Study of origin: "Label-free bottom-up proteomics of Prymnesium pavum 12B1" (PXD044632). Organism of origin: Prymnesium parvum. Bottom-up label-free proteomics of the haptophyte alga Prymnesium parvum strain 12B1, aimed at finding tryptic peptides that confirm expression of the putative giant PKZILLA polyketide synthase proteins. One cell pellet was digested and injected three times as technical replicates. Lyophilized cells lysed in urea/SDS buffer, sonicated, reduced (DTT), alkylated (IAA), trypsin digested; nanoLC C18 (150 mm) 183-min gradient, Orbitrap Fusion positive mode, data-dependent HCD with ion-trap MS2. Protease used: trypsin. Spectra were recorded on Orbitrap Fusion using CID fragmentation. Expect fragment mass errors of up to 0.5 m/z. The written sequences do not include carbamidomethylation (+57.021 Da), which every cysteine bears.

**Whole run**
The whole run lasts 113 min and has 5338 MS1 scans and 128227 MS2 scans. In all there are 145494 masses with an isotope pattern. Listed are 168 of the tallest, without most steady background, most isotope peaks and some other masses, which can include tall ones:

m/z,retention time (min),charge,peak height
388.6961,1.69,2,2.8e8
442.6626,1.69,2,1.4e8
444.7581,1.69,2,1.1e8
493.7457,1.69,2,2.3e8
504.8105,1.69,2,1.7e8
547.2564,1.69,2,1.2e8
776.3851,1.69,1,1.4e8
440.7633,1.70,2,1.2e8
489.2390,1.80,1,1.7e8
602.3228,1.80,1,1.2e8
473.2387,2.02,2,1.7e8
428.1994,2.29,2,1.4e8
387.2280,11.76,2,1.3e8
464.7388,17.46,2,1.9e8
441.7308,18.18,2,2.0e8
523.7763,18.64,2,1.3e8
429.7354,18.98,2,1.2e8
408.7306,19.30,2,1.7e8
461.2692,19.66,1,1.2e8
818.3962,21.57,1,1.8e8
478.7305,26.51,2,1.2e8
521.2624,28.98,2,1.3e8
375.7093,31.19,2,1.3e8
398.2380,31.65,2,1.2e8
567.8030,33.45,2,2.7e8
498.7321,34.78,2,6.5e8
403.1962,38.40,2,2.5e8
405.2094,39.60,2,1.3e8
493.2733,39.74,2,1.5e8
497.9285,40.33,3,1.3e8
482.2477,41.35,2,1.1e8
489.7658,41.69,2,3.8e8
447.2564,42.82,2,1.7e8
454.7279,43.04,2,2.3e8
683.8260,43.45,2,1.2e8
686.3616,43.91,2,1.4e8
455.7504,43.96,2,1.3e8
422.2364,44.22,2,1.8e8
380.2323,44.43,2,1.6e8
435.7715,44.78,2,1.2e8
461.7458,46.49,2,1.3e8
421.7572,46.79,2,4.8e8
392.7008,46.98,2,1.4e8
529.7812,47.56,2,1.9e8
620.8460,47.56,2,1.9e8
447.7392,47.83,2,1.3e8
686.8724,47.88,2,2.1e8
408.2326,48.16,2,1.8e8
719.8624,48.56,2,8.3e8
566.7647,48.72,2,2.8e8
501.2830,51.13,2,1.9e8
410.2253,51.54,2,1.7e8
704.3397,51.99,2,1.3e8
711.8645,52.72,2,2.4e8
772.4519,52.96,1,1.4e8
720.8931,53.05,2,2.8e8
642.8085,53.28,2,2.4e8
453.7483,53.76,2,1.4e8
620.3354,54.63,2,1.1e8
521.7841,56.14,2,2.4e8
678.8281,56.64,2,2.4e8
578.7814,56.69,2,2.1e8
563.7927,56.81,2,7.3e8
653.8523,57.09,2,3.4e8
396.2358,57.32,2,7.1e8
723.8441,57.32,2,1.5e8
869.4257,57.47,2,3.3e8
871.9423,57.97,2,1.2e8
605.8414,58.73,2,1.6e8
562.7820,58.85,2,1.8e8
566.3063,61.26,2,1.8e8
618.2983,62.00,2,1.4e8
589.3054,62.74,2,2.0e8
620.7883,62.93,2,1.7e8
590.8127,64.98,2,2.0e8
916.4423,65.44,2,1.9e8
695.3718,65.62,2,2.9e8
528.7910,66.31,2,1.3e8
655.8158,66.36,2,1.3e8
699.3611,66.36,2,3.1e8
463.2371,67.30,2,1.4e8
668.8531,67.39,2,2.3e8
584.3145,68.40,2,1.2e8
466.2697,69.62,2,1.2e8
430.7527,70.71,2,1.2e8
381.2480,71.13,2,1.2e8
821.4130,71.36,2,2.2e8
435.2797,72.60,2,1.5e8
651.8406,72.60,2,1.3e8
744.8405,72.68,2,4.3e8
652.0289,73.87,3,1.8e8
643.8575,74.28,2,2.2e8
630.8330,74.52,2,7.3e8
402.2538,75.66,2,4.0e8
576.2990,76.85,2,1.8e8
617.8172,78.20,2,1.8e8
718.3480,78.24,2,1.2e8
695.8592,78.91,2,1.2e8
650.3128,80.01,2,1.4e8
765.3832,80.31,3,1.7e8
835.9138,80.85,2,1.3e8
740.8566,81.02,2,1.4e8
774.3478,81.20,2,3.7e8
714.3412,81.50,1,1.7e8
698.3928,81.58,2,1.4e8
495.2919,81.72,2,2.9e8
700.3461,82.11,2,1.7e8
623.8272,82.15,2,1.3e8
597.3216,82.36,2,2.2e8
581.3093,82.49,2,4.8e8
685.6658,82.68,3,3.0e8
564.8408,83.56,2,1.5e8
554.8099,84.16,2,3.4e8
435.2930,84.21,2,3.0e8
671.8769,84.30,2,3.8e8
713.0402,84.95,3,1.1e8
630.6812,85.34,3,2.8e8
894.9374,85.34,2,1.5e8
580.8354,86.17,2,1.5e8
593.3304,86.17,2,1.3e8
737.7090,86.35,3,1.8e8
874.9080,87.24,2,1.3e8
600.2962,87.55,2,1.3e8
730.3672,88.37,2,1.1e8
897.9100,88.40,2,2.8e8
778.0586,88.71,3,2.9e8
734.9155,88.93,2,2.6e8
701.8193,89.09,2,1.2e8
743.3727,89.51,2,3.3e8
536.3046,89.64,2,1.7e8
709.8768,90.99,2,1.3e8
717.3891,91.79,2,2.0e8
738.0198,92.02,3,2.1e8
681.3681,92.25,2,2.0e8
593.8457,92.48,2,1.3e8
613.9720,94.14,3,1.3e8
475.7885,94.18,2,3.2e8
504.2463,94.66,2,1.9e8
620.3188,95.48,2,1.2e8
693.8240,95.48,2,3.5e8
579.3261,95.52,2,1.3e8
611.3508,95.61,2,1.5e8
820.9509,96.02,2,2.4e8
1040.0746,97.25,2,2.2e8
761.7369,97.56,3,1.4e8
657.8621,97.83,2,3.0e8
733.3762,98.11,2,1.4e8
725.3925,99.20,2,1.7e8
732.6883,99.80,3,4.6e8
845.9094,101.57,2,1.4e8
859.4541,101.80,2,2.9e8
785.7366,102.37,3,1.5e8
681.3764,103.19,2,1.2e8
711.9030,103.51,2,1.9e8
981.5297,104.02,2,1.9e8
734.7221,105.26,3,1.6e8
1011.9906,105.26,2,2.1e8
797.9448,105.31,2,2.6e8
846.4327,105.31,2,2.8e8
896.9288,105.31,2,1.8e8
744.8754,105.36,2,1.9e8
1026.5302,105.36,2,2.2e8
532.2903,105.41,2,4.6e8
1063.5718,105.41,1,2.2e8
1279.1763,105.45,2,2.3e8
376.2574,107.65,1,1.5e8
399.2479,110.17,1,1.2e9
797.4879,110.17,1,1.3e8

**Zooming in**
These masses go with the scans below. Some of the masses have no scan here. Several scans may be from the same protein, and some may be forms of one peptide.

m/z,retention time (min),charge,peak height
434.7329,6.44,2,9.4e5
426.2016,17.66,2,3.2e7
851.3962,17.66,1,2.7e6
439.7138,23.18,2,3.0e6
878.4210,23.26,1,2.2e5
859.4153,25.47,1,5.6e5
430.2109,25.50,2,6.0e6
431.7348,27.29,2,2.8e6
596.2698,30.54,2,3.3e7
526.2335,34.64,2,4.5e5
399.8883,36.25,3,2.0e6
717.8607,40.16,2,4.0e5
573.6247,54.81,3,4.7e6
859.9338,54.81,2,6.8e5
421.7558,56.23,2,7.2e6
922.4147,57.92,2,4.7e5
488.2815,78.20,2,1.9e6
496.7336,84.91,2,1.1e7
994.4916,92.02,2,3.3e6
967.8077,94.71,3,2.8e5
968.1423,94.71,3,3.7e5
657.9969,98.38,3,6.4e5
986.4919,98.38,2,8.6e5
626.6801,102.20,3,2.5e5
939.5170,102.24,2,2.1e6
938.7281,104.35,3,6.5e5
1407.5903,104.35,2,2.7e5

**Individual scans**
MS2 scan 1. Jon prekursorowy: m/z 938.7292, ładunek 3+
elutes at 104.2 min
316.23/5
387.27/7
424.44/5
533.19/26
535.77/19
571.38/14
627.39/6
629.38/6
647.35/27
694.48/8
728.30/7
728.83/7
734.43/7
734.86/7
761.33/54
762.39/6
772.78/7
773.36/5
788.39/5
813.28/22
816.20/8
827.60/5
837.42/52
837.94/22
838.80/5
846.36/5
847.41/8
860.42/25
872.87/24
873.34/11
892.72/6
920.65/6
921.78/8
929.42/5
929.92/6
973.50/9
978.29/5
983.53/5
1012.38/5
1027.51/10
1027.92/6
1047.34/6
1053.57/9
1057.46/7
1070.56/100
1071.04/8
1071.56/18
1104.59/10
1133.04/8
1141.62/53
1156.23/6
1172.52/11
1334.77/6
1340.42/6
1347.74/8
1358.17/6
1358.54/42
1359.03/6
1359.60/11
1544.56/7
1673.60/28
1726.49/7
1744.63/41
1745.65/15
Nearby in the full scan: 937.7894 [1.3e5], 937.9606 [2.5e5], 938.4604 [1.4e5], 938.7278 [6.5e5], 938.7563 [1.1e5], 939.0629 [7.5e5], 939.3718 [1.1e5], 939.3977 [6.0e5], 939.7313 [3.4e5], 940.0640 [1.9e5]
Leading candidate: IPDDWDADEDGEWEAPLVNNPECK
Est. probability: 99%
Peak annotations: y4 at 533.19; y5 at 647.35; y6 at 761.33; y7 at 860.42; y8 at 973.50; y9 at 1070.56; y9++ at 535.77; y10 at 1141.62; y10++ at 571.38; y12++ at 728.83; b5 at 627.39; b7 at 813.28; b9 at 1057.46; b10 at 1172.52; b12 at 1358.54; b13 at 1544.56; b13++ at 772.78; b14 at 1673.60; b14++ at 837.42; b15 at 1744.63; b15++ at 872.87; b16++ at 921.78; b18++ at 1027.51; b23++ at 1334.77; y5-H2O at 629.38; y9-NH3 at 1053.57; b12-H2O at 1340.42; y6 M+1 at 762.39; b15 M+1 at 1745.65

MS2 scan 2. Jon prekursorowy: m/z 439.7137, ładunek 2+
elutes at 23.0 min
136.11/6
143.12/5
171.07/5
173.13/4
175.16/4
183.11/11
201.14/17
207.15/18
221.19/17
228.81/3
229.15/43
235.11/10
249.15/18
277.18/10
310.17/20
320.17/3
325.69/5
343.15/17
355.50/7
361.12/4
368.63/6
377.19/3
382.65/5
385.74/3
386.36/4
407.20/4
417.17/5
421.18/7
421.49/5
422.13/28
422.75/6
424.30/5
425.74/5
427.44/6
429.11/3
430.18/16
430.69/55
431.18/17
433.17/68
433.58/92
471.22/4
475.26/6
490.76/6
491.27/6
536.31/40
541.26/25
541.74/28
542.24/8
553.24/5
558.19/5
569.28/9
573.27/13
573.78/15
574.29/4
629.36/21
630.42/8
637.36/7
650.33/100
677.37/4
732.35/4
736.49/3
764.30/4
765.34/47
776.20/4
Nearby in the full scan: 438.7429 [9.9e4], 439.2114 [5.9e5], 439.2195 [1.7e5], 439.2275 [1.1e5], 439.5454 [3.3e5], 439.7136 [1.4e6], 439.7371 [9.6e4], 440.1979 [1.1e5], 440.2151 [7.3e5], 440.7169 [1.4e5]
Leading candidate: IDNPEYK
Est. probability: 98%
Peak annotations: y2 at 310.17; y4 at 536.31; y5 at 650.33; y5++ at 325.69; y6 at 765.34; b2 at 229.15; b3 at 343.15; b5 at 569.28; b6 at 732.35; y3-H2O at 421.18; a2 at 201.14; a5 at 541.26; b4-H2O or y3-NH3 at 422.13; parent-H2O++ at 430.69; imm Y at 136.11

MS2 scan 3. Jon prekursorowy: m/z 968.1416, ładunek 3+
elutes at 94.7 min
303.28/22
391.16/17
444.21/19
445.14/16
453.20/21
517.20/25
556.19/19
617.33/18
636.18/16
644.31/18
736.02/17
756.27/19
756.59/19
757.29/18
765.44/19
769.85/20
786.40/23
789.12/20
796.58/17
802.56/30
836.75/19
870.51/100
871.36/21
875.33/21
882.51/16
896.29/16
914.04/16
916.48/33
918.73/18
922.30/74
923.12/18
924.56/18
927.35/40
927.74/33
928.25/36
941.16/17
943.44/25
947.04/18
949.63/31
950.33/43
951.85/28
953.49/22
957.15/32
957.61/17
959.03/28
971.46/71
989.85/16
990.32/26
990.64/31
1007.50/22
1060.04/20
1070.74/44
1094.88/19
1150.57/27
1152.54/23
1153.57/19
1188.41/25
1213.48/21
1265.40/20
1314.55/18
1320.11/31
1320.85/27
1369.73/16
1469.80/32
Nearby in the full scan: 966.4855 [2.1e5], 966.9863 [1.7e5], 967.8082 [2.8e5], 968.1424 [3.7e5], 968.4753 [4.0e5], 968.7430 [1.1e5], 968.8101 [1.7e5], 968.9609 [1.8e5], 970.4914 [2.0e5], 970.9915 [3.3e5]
Leading candidate: VNFTPNQAAQAATFAANNVTPEQAAAGAR isolated at M+1
Est. probability: 90%
Peak annotations: y3 at 303.28; y7 at 644.31; y9 at 870.51; y10 at 971.46; y11 at 1070.74; y14 at 1369.73; b9 at 943.44; b12 at 1213.48; b13 at 1314.55; b16++ at 802.56; y10-H2O at 953.49; b4-H2O at 444.21; b19-H2O++ at 957.15; y9 M+1 at 871.36

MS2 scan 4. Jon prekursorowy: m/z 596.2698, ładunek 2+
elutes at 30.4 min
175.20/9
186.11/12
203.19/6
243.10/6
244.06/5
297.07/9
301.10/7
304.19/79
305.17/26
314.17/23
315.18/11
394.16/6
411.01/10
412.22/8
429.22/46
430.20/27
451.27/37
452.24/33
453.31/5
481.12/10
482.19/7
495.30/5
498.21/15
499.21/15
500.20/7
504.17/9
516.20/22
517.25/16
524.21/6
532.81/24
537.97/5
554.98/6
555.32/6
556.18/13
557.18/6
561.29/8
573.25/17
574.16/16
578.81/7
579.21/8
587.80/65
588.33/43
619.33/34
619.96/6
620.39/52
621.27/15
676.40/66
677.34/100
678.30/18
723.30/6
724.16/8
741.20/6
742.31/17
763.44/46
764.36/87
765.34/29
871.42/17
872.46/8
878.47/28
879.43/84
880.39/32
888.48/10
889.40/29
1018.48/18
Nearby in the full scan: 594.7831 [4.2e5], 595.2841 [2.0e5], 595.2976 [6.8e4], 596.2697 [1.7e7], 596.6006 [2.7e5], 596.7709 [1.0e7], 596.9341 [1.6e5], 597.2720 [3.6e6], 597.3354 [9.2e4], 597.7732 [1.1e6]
Leading candidate: AGGQDSGPAFER
Est. probability: 99%
Peak annotations: y1 at 175.20; y2 at 304.19; y3 at 451.27; y5 at 619.33; y6 at 676.40; y7 at 763.44; y8 at 878.47; b3 at 186.11; b4 at 314.17; b5 at 429.22; b6 at 516.20; b7 at 573.25; b9 at 741.20; b10 at 888.48; b4-NH3 at 297.07; b6-H2O at 498.21; b7-H2O at 555.32; b7-NH3 at 556.18; b9-H2O at 723.30; b10-NH3 at 871.42; b7-NH3 M+1 at 557.18; b10-NH3 M+1 at 872.46

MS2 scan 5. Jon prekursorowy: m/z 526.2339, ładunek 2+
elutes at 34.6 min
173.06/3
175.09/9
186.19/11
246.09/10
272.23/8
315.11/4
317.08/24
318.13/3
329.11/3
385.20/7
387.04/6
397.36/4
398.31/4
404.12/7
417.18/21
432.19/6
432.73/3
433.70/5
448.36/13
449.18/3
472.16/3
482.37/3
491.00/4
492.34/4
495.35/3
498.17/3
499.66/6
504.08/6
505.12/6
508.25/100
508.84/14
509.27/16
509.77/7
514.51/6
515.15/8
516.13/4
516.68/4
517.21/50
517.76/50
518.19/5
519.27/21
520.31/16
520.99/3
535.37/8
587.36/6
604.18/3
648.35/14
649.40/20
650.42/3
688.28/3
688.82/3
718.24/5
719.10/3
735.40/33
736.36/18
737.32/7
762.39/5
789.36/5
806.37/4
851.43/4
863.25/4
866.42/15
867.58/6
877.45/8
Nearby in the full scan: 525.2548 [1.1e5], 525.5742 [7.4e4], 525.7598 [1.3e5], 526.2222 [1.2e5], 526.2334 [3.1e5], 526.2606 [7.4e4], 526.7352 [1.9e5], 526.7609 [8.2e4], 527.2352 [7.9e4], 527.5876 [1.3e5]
Leading candidate: ANMSEAMAAR
Est. probability: 99%
Peak annotations: y1 at 175.09; y2 at 246.09; y4 at 448.36; y5 at 519.27; y6 at 648.35; y7 at 735.40; y8 at 866.42; b2 at 186.19; b4 at 404.12; b6 at 604.18; b8 at 806.37; b9 at 877.45; b4-NH3 at 387.04; b5-H2O at 515.15; b8-NH3 at 789.36; b3 or y3 at 317.08; parent-H2O++ at 517.21; y4 M+1 at 449.18; y7 M+1 at 736.36; y8 M+1 at 867.58

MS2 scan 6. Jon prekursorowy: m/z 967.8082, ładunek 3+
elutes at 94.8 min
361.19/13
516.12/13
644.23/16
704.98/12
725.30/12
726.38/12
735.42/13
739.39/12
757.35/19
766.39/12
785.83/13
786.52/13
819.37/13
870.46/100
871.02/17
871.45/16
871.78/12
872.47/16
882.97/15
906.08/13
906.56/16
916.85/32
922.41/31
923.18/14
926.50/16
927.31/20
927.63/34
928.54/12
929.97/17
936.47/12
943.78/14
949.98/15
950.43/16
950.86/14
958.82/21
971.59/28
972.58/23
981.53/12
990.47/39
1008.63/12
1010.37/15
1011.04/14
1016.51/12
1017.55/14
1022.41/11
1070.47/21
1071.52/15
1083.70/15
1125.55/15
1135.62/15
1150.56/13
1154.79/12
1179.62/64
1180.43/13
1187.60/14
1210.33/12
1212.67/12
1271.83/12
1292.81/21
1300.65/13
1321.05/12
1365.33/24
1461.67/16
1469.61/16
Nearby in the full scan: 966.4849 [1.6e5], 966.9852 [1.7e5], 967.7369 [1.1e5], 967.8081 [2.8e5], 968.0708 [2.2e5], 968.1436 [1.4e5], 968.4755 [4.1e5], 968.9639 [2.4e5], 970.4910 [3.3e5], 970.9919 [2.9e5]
Leading candidate: VNFTPNQAAQAATFAANNVTPEQAAAGAR
Est. probability: 90%
Peak annotations: y6 at 516.12; y7 at 644.23; y9 at 870.46; y10 at 971.59; y11 at 1070.47; b3 at 361.19; b14 at 1461.67; b18++ at 916.85; b20++ at 1016.51; b9-NH3 at 926.50; b11-NH3 at 1125.55

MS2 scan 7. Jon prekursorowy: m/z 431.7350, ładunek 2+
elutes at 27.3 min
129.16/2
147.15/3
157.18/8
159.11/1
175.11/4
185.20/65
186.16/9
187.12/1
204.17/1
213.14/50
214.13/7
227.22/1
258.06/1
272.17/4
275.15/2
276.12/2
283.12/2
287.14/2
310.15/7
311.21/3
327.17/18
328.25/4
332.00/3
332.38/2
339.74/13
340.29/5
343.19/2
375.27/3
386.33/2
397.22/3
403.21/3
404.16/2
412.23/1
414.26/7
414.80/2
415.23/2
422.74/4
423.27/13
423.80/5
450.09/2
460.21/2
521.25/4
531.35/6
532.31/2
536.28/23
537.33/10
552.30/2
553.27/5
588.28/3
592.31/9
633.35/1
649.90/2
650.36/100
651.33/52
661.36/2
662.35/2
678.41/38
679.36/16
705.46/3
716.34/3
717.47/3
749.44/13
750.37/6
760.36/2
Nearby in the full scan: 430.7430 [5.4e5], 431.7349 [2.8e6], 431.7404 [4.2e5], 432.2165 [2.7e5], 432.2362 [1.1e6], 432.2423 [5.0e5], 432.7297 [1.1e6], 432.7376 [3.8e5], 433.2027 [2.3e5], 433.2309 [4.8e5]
Leading candidate: IVNPEYK
Est. probability: 99%
Peak annotations: y1 at 147.15; y4 at 536.28; y5 at 650.36; y6 at 749.44; y6++ at 375.27; b2 at 213.14; b3 at 327.17; b5 at 553.27; b6 at 716.34; a2 at 185.20; parent-H2O++ at 422.74; y4 M+1 at 537.33; y5 M+1 at 651.33; y6 M+1 at 750.37

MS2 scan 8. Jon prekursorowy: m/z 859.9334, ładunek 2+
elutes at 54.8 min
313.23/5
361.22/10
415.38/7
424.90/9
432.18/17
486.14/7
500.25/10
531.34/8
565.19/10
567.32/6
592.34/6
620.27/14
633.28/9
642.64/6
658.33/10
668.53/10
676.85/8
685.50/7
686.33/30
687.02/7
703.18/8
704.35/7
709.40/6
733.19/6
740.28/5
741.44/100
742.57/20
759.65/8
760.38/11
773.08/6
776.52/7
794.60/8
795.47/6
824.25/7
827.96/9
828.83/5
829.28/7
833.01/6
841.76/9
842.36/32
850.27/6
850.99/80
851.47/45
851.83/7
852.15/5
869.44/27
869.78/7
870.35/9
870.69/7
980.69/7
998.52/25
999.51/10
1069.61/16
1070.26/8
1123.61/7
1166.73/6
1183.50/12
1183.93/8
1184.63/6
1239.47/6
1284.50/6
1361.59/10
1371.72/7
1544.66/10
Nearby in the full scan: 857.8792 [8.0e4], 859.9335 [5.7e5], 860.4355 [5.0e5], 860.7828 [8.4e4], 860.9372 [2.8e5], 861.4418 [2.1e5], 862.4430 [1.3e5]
Leading candidate: EAFSTNAEKPLVAADR
Est. probability: 99%
Peak annotations: y3 at 361.22; y4 at 432.18; y5 at 531.34; y7 at 741.44; y8 at 869.44; y9 at 998.52; y9++ at 500.25; y10 at 1069.61; y11 at 1183.50; y11++ at 592.34; y13 at 1371.72; y13++ at 686.33; y14++ at 760.38; b8 at 850.27; b15 at 1544.66; b6-NH3 at 633.28; b7-H2O at 703.18; parent-H2O++ at 850.99; y7 M+1 at 742.57; y9 M+1 at 999.51

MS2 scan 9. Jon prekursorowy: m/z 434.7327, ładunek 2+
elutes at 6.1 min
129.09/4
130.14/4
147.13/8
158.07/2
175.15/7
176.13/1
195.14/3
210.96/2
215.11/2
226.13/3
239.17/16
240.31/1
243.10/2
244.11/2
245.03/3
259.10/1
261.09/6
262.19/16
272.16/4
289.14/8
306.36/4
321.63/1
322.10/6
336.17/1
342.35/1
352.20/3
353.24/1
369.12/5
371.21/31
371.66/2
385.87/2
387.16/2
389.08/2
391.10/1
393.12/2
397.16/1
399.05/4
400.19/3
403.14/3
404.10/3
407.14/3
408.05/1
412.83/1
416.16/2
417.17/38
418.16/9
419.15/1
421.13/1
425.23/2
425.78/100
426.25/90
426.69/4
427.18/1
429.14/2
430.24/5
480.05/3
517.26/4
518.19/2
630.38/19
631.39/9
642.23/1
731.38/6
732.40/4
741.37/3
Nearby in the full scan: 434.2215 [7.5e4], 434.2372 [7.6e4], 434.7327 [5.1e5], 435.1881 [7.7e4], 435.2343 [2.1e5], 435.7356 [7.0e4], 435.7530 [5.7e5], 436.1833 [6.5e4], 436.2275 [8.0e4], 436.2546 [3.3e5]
Leading candidate: HTLSPASR
Est. probability: 99%
Peak annotations: y1 at 175.15; y2 at 262.19; y4 at 430.24; y5 at 517.26; y6 at 630.38; y7 at 731.38; b2 at 239.17; b3 at 352.20; y1-NH3 at 158.07; y2-H2O at 244.11; parent-H2O++ at 425.78; y6 M+1 at 631.39

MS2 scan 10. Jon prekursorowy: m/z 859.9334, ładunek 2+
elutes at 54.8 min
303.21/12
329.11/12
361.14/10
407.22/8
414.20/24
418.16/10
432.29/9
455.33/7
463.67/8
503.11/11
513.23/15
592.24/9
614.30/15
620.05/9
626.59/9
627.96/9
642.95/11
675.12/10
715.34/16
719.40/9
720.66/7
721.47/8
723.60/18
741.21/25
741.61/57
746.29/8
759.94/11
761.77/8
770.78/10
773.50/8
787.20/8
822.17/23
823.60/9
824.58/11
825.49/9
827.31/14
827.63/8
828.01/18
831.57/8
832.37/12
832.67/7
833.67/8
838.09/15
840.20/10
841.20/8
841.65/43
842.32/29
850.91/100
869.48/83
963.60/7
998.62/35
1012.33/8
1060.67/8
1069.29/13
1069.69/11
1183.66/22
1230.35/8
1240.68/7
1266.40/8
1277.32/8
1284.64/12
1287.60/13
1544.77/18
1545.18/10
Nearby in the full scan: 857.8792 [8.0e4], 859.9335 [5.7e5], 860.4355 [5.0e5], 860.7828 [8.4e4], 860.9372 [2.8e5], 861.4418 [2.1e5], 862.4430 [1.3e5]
Same precursor as scan 8 and at about the same time. Shared peaks include that scan's y4, y7, y8, y9, y10, y11, y11++ and y14++.
Leading candidate: EAFSTNAEKPLVAADR
Est. probability: 99%
Peak annotations: y3 at 361.14; y4 at 432.29; y7 at 741.61; y8 at 869.48; y9 at 998.62; y10 at 1069.69; y11 at 1183.66; y11++ at 592.24; y12 at 1284.64; y12++ at 642.95; y14++ at 759.94; b7 at 721.47; b12 at 1287.60; b15 at 1544.77; y4-H2O at 414.20; y5-H2O at 513.23; b8-H2O at 832.37; a4 at 407.22; parent-H2O++ at 850.91

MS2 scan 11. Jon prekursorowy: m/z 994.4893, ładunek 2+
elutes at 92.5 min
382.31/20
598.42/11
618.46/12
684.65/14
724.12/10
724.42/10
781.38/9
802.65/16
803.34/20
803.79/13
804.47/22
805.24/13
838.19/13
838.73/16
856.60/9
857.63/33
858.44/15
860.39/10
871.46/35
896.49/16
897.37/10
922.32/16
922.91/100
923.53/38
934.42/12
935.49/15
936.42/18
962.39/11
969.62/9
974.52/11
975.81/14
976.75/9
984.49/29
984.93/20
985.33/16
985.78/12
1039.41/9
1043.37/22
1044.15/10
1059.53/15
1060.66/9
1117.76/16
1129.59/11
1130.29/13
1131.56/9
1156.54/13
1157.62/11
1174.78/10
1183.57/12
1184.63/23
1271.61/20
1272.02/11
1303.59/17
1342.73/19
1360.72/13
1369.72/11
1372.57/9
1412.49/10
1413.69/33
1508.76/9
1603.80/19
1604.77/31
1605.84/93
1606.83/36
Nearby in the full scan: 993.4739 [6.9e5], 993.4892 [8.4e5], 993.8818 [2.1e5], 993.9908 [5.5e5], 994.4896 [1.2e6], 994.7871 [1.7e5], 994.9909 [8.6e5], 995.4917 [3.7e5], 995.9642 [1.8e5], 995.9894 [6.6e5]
Leading candidate: M[Oxidation]LSNLAASSIIFTNSM[Oxidation]AGK
Est. probability: 90%
Peak annotations: y7 at 724.42; y8 at 871.46; y9 at 984.49; y11 at 1184.63; y12 at 1271.61; y13 at 1342.73; y14 at 1413.69; b8 at 804.47; b11 at 1117.76; a6 at 618.46

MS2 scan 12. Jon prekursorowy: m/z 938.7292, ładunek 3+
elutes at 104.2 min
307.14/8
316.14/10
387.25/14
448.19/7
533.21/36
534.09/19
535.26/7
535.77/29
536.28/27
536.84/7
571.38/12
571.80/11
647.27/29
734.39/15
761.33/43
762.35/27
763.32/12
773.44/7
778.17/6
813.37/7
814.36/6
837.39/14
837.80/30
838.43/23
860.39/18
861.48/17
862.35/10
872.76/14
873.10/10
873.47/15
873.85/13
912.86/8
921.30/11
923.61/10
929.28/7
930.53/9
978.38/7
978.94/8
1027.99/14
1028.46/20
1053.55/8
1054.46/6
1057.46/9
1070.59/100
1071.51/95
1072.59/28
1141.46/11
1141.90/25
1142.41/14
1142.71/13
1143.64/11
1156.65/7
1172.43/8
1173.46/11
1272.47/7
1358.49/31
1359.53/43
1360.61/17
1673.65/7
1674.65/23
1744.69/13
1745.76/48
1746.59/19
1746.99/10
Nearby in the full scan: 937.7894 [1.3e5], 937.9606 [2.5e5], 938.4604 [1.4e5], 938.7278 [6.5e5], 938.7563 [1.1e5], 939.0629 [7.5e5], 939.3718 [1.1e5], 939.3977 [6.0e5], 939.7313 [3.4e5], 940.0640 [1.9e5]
The same precursor as scan 1 and at about the same time. The peaks in common include that scan's b16++, y4, y5, y6, y7, y9, y9++ and y10++.
Leading candidate: IPDDWDADEDGEWEAPLVNNPECK
Est. probability: 90%
Peak annotations: y2 at 307.14; y4 at 533.21; y5 at 647.27; y6 at 761.33; y7 at 860.39; y9 at 1070.59; y9++ at 535.77; y10++ at 571.38; b7 at 813.37; b9 at 1057.46; b10 at 1172.43; b12 at 1358.49; b14 at 1673.65; b14++ at 837.80; b15 at 1744.69; b15++ at 872.76; b16++ at 921.30; b17++ at 978.38; b20++ at 1141.90; y9-NH3 at 1053.55; y6 M+1 at 762.35; y9-NH3 M+1 at 1054.46

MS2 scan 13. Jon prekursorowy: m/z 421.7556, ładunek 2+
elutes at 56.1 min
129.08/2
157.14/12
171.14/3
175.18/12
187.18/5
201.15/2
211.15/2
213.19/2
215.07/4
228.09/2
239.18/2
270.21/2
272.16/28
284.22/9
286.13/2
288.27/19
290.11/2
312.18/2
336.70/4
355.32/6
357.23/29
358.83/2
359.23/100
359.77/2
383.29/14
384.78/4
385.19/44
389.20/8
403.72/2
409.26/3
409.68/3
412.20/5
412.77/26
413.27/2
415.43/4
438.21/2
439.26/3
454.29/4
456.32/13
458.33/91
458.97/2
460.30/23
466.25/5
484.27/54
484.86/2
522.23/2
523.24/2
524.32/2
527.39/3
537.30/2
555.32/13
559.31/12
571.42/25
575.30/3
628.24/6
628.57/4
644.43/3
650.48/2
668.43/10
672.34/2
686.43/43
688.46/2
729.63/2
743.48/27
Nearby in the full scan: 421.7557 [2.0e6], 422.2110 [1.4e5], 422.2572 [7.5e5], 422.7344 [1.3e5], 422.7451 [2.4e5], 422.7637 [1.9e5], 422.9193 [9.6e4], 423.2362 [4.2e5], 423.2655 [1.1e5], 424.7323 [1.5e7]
Leading candidate: VGDLVAIR
Est. probability: 99%
Peak annotations: y1 at 175.18; y2 at 288.27; y3 at 359.23; y4 at 458.33; y5 at 571.42; y6 at 686.43; y7 at 743.48; b2 at 157.14; b3 at 272.16; b4 at 385.19; b5 at 484.27; b6 at 555.32; b7 at 668.43; b5-H2O at 466.25; b6-H2O at 537.30; a2 at 129.08; a4 at 357.23; a5 at 456.32; a6 at 527.39; parent-H2O++ at 412.77

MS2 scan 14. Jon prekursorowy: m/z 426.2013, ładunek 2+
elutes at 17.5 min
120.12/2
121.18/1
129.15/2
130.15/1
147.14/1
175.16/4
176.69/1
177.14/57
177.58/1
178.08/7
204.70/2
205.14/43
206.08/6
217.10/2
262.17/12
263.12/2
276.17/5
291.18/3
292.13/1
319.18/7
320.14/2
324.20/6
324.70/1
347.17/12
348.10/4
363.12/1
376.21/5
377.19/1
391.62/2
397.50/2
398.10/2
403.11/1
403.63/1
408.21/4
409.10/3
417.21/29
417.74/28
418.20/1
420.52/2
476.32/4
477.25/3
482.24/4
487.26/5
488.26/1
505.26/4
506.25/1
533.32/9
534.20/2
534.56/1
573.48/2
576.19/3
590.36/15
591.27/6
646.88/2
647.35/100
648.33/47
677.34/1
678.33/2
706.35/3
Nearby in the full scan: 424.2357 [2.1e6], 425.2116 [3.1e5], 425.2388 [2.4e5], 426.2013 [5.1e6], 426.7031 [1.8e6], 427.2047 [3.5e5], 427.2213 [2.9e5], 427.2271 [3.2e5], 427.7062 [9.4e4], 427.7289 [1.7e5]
Leading candidate: GFGGGEATR
Est. probability: 99%
Peak annotations: y1 at 175.16; y2 at 276.17; y3 at 347.17; y4 at 476.32; y5 at 533.32; y6 at 590.36; y7 at 647.35; y7++ at 324.20; b2 at 205.14; b3 at 262.17; b4 at 319.18; b5 at 376.21; b6 at 505.26; b7 at 576.19; b6-H2O at 487.26; a2 at 177.14; a4 at 291.18; parent-H2O++ at 417.21; imm F at 120.12; b5 M+1 at 377.19; b6-H2O M+1 at 488.26; b6 M+1 at 506.25; y5 M+1 at 534.20; y6 M+1 at 591.27; y7 M+1 at 648.33

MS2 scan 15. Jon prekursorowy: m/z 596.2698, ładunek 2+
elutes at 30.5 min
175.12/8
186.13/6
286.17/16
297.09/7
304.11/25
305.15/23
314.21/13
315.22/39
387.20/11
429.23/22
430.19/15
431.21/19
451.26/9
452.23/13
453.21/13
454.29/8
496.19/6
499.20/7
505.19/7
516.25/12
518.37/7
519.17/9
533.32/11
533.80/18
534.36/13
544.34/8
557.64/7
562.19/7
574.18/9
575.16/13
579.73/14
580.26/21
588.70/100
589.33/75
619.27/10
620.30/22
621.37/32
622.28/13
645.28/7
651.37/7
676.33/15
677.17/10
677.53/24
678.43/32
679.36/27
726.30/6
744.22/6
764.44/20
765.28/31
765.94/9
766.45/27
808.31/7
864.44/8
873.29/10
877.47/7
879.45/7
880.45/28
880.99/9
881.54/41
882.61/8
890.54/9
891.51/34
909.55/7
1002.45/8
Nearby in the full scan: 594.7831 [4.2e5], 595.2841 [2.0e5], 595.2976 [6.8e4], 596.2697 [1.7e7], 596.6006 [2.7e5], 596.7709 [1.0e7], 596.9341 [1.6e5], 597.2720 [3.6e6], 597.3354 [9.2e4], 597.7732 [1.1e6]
Same precursor as scan 4 and at about the same time. Recurring here: that scan's b4, b5, b6, y1, y2, y3, y5 and y6.
Leading candidate: AGGQDSGPAFER
Est. probability: 90%
Peak annotations: y1 at 175.12; y2 at 304.11; y3 at 451.26; y5 at 619.27; y6 at 676.33; b3 at 186.13; b4 at 314.21; b5 at 429.23; b6 at 516.25; y4-NH3 at 505.19; b4-NH3 at 297.09; b6-NH3 at 499.20; a4 or y2-H2O at 286.17

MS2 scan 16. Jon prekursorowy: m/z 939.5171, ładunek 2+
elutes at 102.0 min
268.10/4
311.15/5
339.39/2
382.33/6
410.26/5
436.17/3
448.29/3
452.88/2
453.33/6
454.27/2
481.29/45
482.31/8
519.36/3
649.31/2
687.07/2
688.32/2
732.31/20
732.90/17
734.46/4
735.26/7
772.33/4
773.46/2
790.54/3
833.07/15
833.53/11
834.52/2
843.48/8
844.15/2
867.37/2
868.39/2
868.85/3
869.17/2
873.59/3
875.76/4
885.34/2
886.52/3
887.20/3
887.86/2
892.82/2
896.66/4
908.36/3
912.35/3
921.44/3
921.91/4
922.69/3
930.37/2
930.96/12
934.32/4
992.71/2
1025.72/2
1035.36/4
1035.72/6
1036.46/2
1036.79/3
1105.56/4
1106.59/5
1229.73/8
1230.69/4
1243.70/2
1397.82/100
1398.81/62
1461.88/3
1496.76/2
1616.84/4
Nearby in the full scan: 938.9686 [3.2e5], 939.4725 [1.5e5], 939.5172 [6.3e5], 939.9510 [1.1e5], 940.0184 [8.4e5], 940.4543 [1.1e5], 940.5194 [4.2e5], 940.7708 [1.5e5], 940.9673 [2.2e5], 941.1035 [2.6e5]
Leading candidate: AAAPAVPAPFVPVLTAEEK
Est. probability: 90%
Peak annotations: y8 at 886.52; y11 at 1229.73; y13 at 1397.82; y16++ at 833.07; b4 at 311.15; b5 at 382.33; b6 at 481.29; b8 at 649.31; b11 at 992.71; a6 at 453.33; b6 M+1 at 482.31; y11 M+1 at 1230.69; y13 M+1 at 1398.81

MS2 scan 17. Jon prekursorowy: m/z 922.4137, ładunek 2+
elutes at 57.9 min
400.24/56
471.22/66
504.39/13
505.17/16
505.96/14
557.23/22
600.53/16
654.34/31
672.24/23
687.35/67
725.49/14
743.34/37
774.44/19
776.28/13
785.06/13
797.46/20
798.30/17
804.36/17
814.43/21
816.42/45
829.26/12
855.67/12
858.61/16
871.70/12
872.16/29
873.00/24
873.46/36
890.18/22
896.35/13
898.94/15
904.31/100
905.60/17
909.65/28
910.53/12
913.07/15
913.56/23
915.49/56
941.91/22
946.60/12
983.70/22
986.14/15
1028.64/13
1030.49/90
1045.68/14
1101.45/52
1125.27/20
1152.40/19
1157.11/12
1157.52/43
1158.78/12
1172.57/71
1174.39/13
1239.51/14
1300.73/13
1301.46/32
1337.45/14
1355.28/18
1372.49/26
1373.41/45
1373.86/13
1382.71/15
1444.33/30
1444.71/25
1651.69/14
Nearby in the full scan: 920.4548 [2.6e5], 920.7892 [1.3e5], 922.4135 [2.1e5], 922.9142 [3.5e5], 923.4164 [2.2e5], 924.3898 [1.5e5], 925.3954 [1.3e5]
Leading candidate: VGEADAEAADVESEAPQR
Est. probability: 99%
Peak annotations: y3 at 400.24; y4 at 471.22; y6 at 687.35; y7 at 816.42; y8 at 915.49; y9 at 1030.49; y10 at 1101.45; y11 at 1172.57; y12 at 1301.46; y13 at 1372.49; b7 at 672.24; b8 at 743.34; b9 at 814.43; b12 at 1157.52; b15 at 1444.71; b7-H2O at 654.34; b17-H2O at 1651.69; parent-H2O++ at 913.56

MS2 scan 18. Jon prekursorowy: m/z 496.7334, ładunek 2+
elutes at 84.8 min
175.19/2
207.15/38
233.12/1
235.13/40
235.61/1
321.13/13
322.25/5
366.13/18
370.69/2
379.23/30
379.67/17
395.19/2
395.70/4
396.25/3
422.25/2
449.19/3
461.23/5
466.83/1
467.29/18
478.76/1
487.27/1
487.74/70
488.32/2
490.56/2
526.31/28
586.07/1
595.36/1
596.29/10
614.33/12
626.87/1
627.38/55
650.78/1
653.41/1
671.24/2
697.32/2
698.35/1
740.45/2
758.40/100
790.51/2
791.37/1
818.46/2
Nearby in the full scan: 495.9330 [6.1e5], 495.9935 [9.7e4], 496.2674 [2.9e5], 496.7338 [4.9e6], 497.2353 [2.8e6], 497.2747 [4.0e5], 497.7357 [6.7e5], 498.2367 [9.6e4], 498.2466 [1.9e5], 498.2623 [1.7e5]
Leading candidate: AYMTFGFR
Est. probability: 99%
Peak annotations: y1 at 175.19; y2 at 322.25; y3 at 379.23; y4 at 526.31; y5 at 627.38; y6 at 758.40; y6++ at 379.67; y7++ at 461.23; b2 at 235.13; b3 at 366.13; b4 at 467.29; b5 at 614.33; b6 at 671.24; b7 at 818.46; y6-H2O at 740.45; b4-H2O at 449.19; b5-H2O at 596.29; a2 at 207.15; parent-H2O++ at 487.74

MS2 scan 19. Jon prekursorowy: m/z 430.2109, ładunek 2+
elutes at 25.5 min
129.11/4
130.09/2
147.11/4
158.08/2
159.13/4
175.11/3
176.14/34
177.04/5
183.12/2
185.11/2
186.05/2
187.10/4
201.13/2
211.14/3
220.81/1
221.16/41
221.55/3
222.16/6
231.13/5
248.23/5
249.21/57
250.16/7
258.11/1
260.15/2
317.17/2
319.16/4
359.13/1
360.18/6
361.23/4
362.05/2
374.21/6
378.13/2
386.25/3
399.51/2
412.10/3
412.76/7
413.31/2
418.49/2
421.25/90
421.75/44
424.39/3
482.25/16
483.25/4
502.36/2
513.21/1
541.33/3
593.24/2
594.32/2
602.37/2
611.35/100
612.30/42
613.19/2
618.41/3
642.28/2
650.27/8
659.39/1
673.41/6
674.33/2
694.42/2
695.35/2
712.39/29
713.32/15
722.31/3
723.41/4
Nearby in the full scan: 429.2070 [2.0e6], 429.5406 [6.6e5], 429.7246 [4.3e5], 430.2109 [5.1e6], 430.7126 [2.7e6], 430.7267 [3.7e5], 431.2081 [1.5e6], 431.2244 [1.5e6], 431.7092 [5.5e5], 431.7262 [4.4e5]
Leading candidate: FTEYATK
Est. probability: 99%
Peak annotations: y1 at 147.11; y2 at 248.23; y3 at 319.16; y4 at 482.25; y5 at 611.35; y6 at 712.39; b2 at 249.21; b3 at 378.13; b4 at 541.33; y1-H2O at 129.11; y6-H2O at 694.42; b3-H2O at 360.18; a2 at 221.16; parent-H2O++ at 421.25; y4 M+1 at 483.25

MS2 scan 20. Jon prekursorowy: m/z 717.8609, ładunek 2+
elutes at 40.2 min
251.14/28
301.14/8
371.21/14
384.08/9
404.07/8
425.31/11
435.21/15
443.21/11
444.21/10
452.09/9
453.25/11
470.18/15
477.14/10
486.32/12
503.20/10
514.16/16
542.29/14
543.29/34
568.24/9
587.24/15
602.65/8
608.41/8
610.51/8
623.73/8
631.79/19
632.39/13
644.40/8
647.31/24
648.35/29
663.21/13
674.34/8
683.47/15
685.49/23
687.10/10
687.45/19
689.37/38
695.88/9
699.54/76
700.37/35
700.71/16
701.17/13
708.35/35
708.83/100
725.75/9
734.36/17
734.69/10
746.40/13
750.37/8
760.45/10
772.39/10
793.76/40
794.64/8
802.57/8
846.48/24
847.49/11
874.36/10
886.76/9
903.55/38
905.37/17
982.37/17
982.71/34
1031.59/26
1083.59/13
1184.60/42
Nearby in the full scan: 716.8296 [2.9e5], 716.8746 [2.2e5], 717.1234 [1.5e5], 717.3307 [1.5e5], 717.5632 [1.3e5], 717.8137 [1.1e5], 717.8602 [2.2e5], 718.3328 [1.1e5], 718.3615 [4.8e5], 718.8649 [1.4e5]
Leading candidate: HLTTPPVPDTNDK
Est. probability: 99%
Peak annotations: y4 at 477.14; y6 at 689.37; y8++ at 443.21; y9 at 982.71; y10 at 1083.59; y10++ at 542.29; y11 at 1184.60; b2 at 251.14; b4 at 453.25; b6 at 647.31; b7 at 746.40; b4-H2O at 435.21; a4 at 425.31; a10 at 1031.59; parent-H2O++ at 708.83

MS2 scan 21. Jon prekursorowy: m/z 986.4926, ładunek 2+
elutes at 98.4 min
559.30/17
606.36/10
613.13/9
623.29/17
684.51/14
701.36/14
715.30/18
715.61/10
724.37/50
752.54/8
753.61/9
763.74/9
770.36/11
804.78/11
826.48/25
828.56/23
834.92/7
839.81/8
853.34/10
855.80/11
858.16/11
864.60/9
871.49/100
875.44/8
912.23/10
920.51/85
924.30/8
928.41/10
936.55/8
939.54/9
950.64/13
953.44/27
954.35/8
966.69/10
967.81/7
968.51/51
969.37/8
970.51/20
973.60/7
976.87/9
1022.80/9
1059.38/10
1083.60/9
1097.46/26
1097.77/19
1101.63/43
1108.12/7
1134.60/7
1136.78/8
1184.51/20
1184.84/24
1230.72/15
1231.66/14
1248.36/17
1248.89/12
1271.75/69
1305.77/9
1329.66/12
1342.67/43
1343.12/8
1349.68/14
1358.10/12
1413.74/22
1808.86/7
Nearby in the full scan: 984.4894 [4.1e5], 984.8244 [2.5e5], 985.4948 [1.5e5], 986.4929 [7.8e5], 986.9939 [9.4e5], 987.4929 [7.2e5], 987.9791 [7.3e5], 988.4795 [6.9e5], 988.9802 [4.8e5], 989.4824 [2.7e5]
Against scan 11, this peptide measures about 15.99 Da lighter. Recurring here: that scan's y7, y8, y11, y12, y13 and y14. Moved by the same mass: scan 11's b11 to 1101.63.
Leading candidate: MLSNLAASSIIFTNSM[Oxidation]AGK
Est. probability: 99%
Peak annotations: y6 at 623.29; y7 at 724.37; y8 at 871.49; y10 at 1097.46; y11 at 1184.51; y12 at 1271.75; y13 at 1342.67; y14 at 1413.74; y17++ at 864.60; b5 at 559.30; b7 at 701.36; b9 at 875.44; b11 at 1101.63; b13 at 1349.68; b8-H2O at 770.36; b10-H2O at 970.51; b11-H2O at 1083.60; b12-H2O at 1230.72; b18-NH3 at 1808.86

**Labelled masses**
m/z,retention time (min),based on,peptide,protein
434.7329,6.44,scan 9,HTLSPASR,Uncharacterized protein (A0AB34JY77)
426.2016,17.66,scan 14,GFGGGEATR,Uncharacterized protein (A0AB34JDH2)
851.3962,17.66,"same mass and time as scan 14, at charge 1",GFGGGEATR,Uncharacterized protein (A0AB34JDH2)
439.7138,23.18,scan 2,IDNPEYK,Calnexin (A0AB34IVY3)
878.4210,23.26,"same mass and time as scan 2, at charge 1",IDNPEYK,Calnexin (A0AB34IVY3)
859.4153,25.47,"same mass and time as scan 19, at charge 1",FTEYATK,Calnexin (A0AB34IVY3)
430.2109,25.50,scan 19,FTEYATK,Calnexin (A0AB34IVY3)
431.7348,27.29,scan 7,IVNPEYK,Calnexin (A0AB34IVY3)
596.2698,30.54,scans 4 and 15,AGGQDSGPAFER,Glutathione transferase (A0AB34JRC4)
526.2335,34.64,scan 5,ANMSEAMAAR,Delta-1-pyrroline-5-carboxylate synthase (A0AB34JH16)
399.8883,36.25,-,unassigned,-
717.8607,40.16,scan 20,HLTTPPVPDTNDK,Calnexin (A0AB34IVY3)
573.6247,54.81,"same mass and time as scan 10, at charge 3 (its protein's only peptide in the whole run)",EAFSTNAEKPLVAADR,PDZ domain-containing protein (A0AB34IVU3) (rests on one peptide)
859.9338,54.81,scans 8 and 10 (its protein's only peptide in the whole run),EAFSTNAEKPLVAADR,PDZ domain-containing protein (A0AB34IVU3) (rests on one peptide)
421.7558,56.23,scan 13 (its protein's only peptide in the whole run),VGDLVAIR,peptidylprolyl isomerase (A0AB34JCY8) (rests on one peptide)
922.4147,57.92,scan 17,VGEADAEAADVESEAPQR,Delta-1-pyrroline-5-carboxylate synthase (A0AB34JH16)
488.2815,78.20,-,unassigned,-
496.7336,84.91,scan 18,AYMTFGFR,Glutathione transferase (A0AB34JRC4)
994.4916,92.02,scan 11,M[Oxidation]LSNLAASSIIFTNSM[Oxidation]AGK,Glutathione transferase (A0AB34JRC4)
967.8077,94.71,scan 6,VNFTPNQAAQAATFAANNVTPEQAAAGAR,MARVEL domain-containing protein (A0AB34JDC9)
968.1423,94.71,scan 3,VNFTPNQAAQAATFAANNVTPEQAAAGAR isolated at M+1,MARVEL domain-containing protein (A0AB34JDC9)
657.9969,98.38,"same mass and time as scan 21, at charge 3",MLSNLAASSIIFTNSM[Oxidation]AGK,Glutathione transferase (A0AB34JRC4)
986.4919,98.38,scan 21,MLSNLAASSIIFTNSM[Oxidation]AGK,Glutathione transferase (A0AB34JRC4)
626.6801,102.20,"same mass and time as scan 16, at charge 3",AAAPAVPAPFVPVLTAEEK,Uncharacterized protein (A0AB34JDH2)
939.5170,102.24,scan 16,AAAPAVPAPFVPVLTAEEK,Uncharacterized protein (A0AB34JDH2)
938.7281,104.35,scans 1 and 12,IPDDWDADEDGEWEAPLVNNPECK,Calnexin (A0AB34IVY3)
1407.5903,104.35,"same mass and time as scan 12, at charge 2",IPDDWDADEDGEWEAPLVNNPECK,Calnexin (A0AB34IVY3)

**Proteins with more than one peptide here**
- Scans 1, 2, 7, 12, 19 and 20: 5 peptides of Calnexin (AB1Y20_007633, A0AB34IVY3). These scans cover residues 187-199, 306-329, 341-347, 355-361 and 447-453 of its 554 residues.
- Scans 4, 11, 15, 18 and 21: 3 peptides of Glutathione transferase (AB1Y20_019541, A0AB34JRC4). These scans cover residues 1-39 of its 117 residues.
- Scans 5 and 17: 2 peptides of Delta-1-pyrroline-5-carboxylate synthase (AB1Y20_023547, A0AB34JH16). These scans cover residues 274-291 and 343-352 of its 718 residues.
- Scans 14 and 16: 2 peptides of Uncharacterized protein (AB1Y20_023301, A0AB34JDH2). These scans cover residues 37-45 and 135-153 of its 222 residues.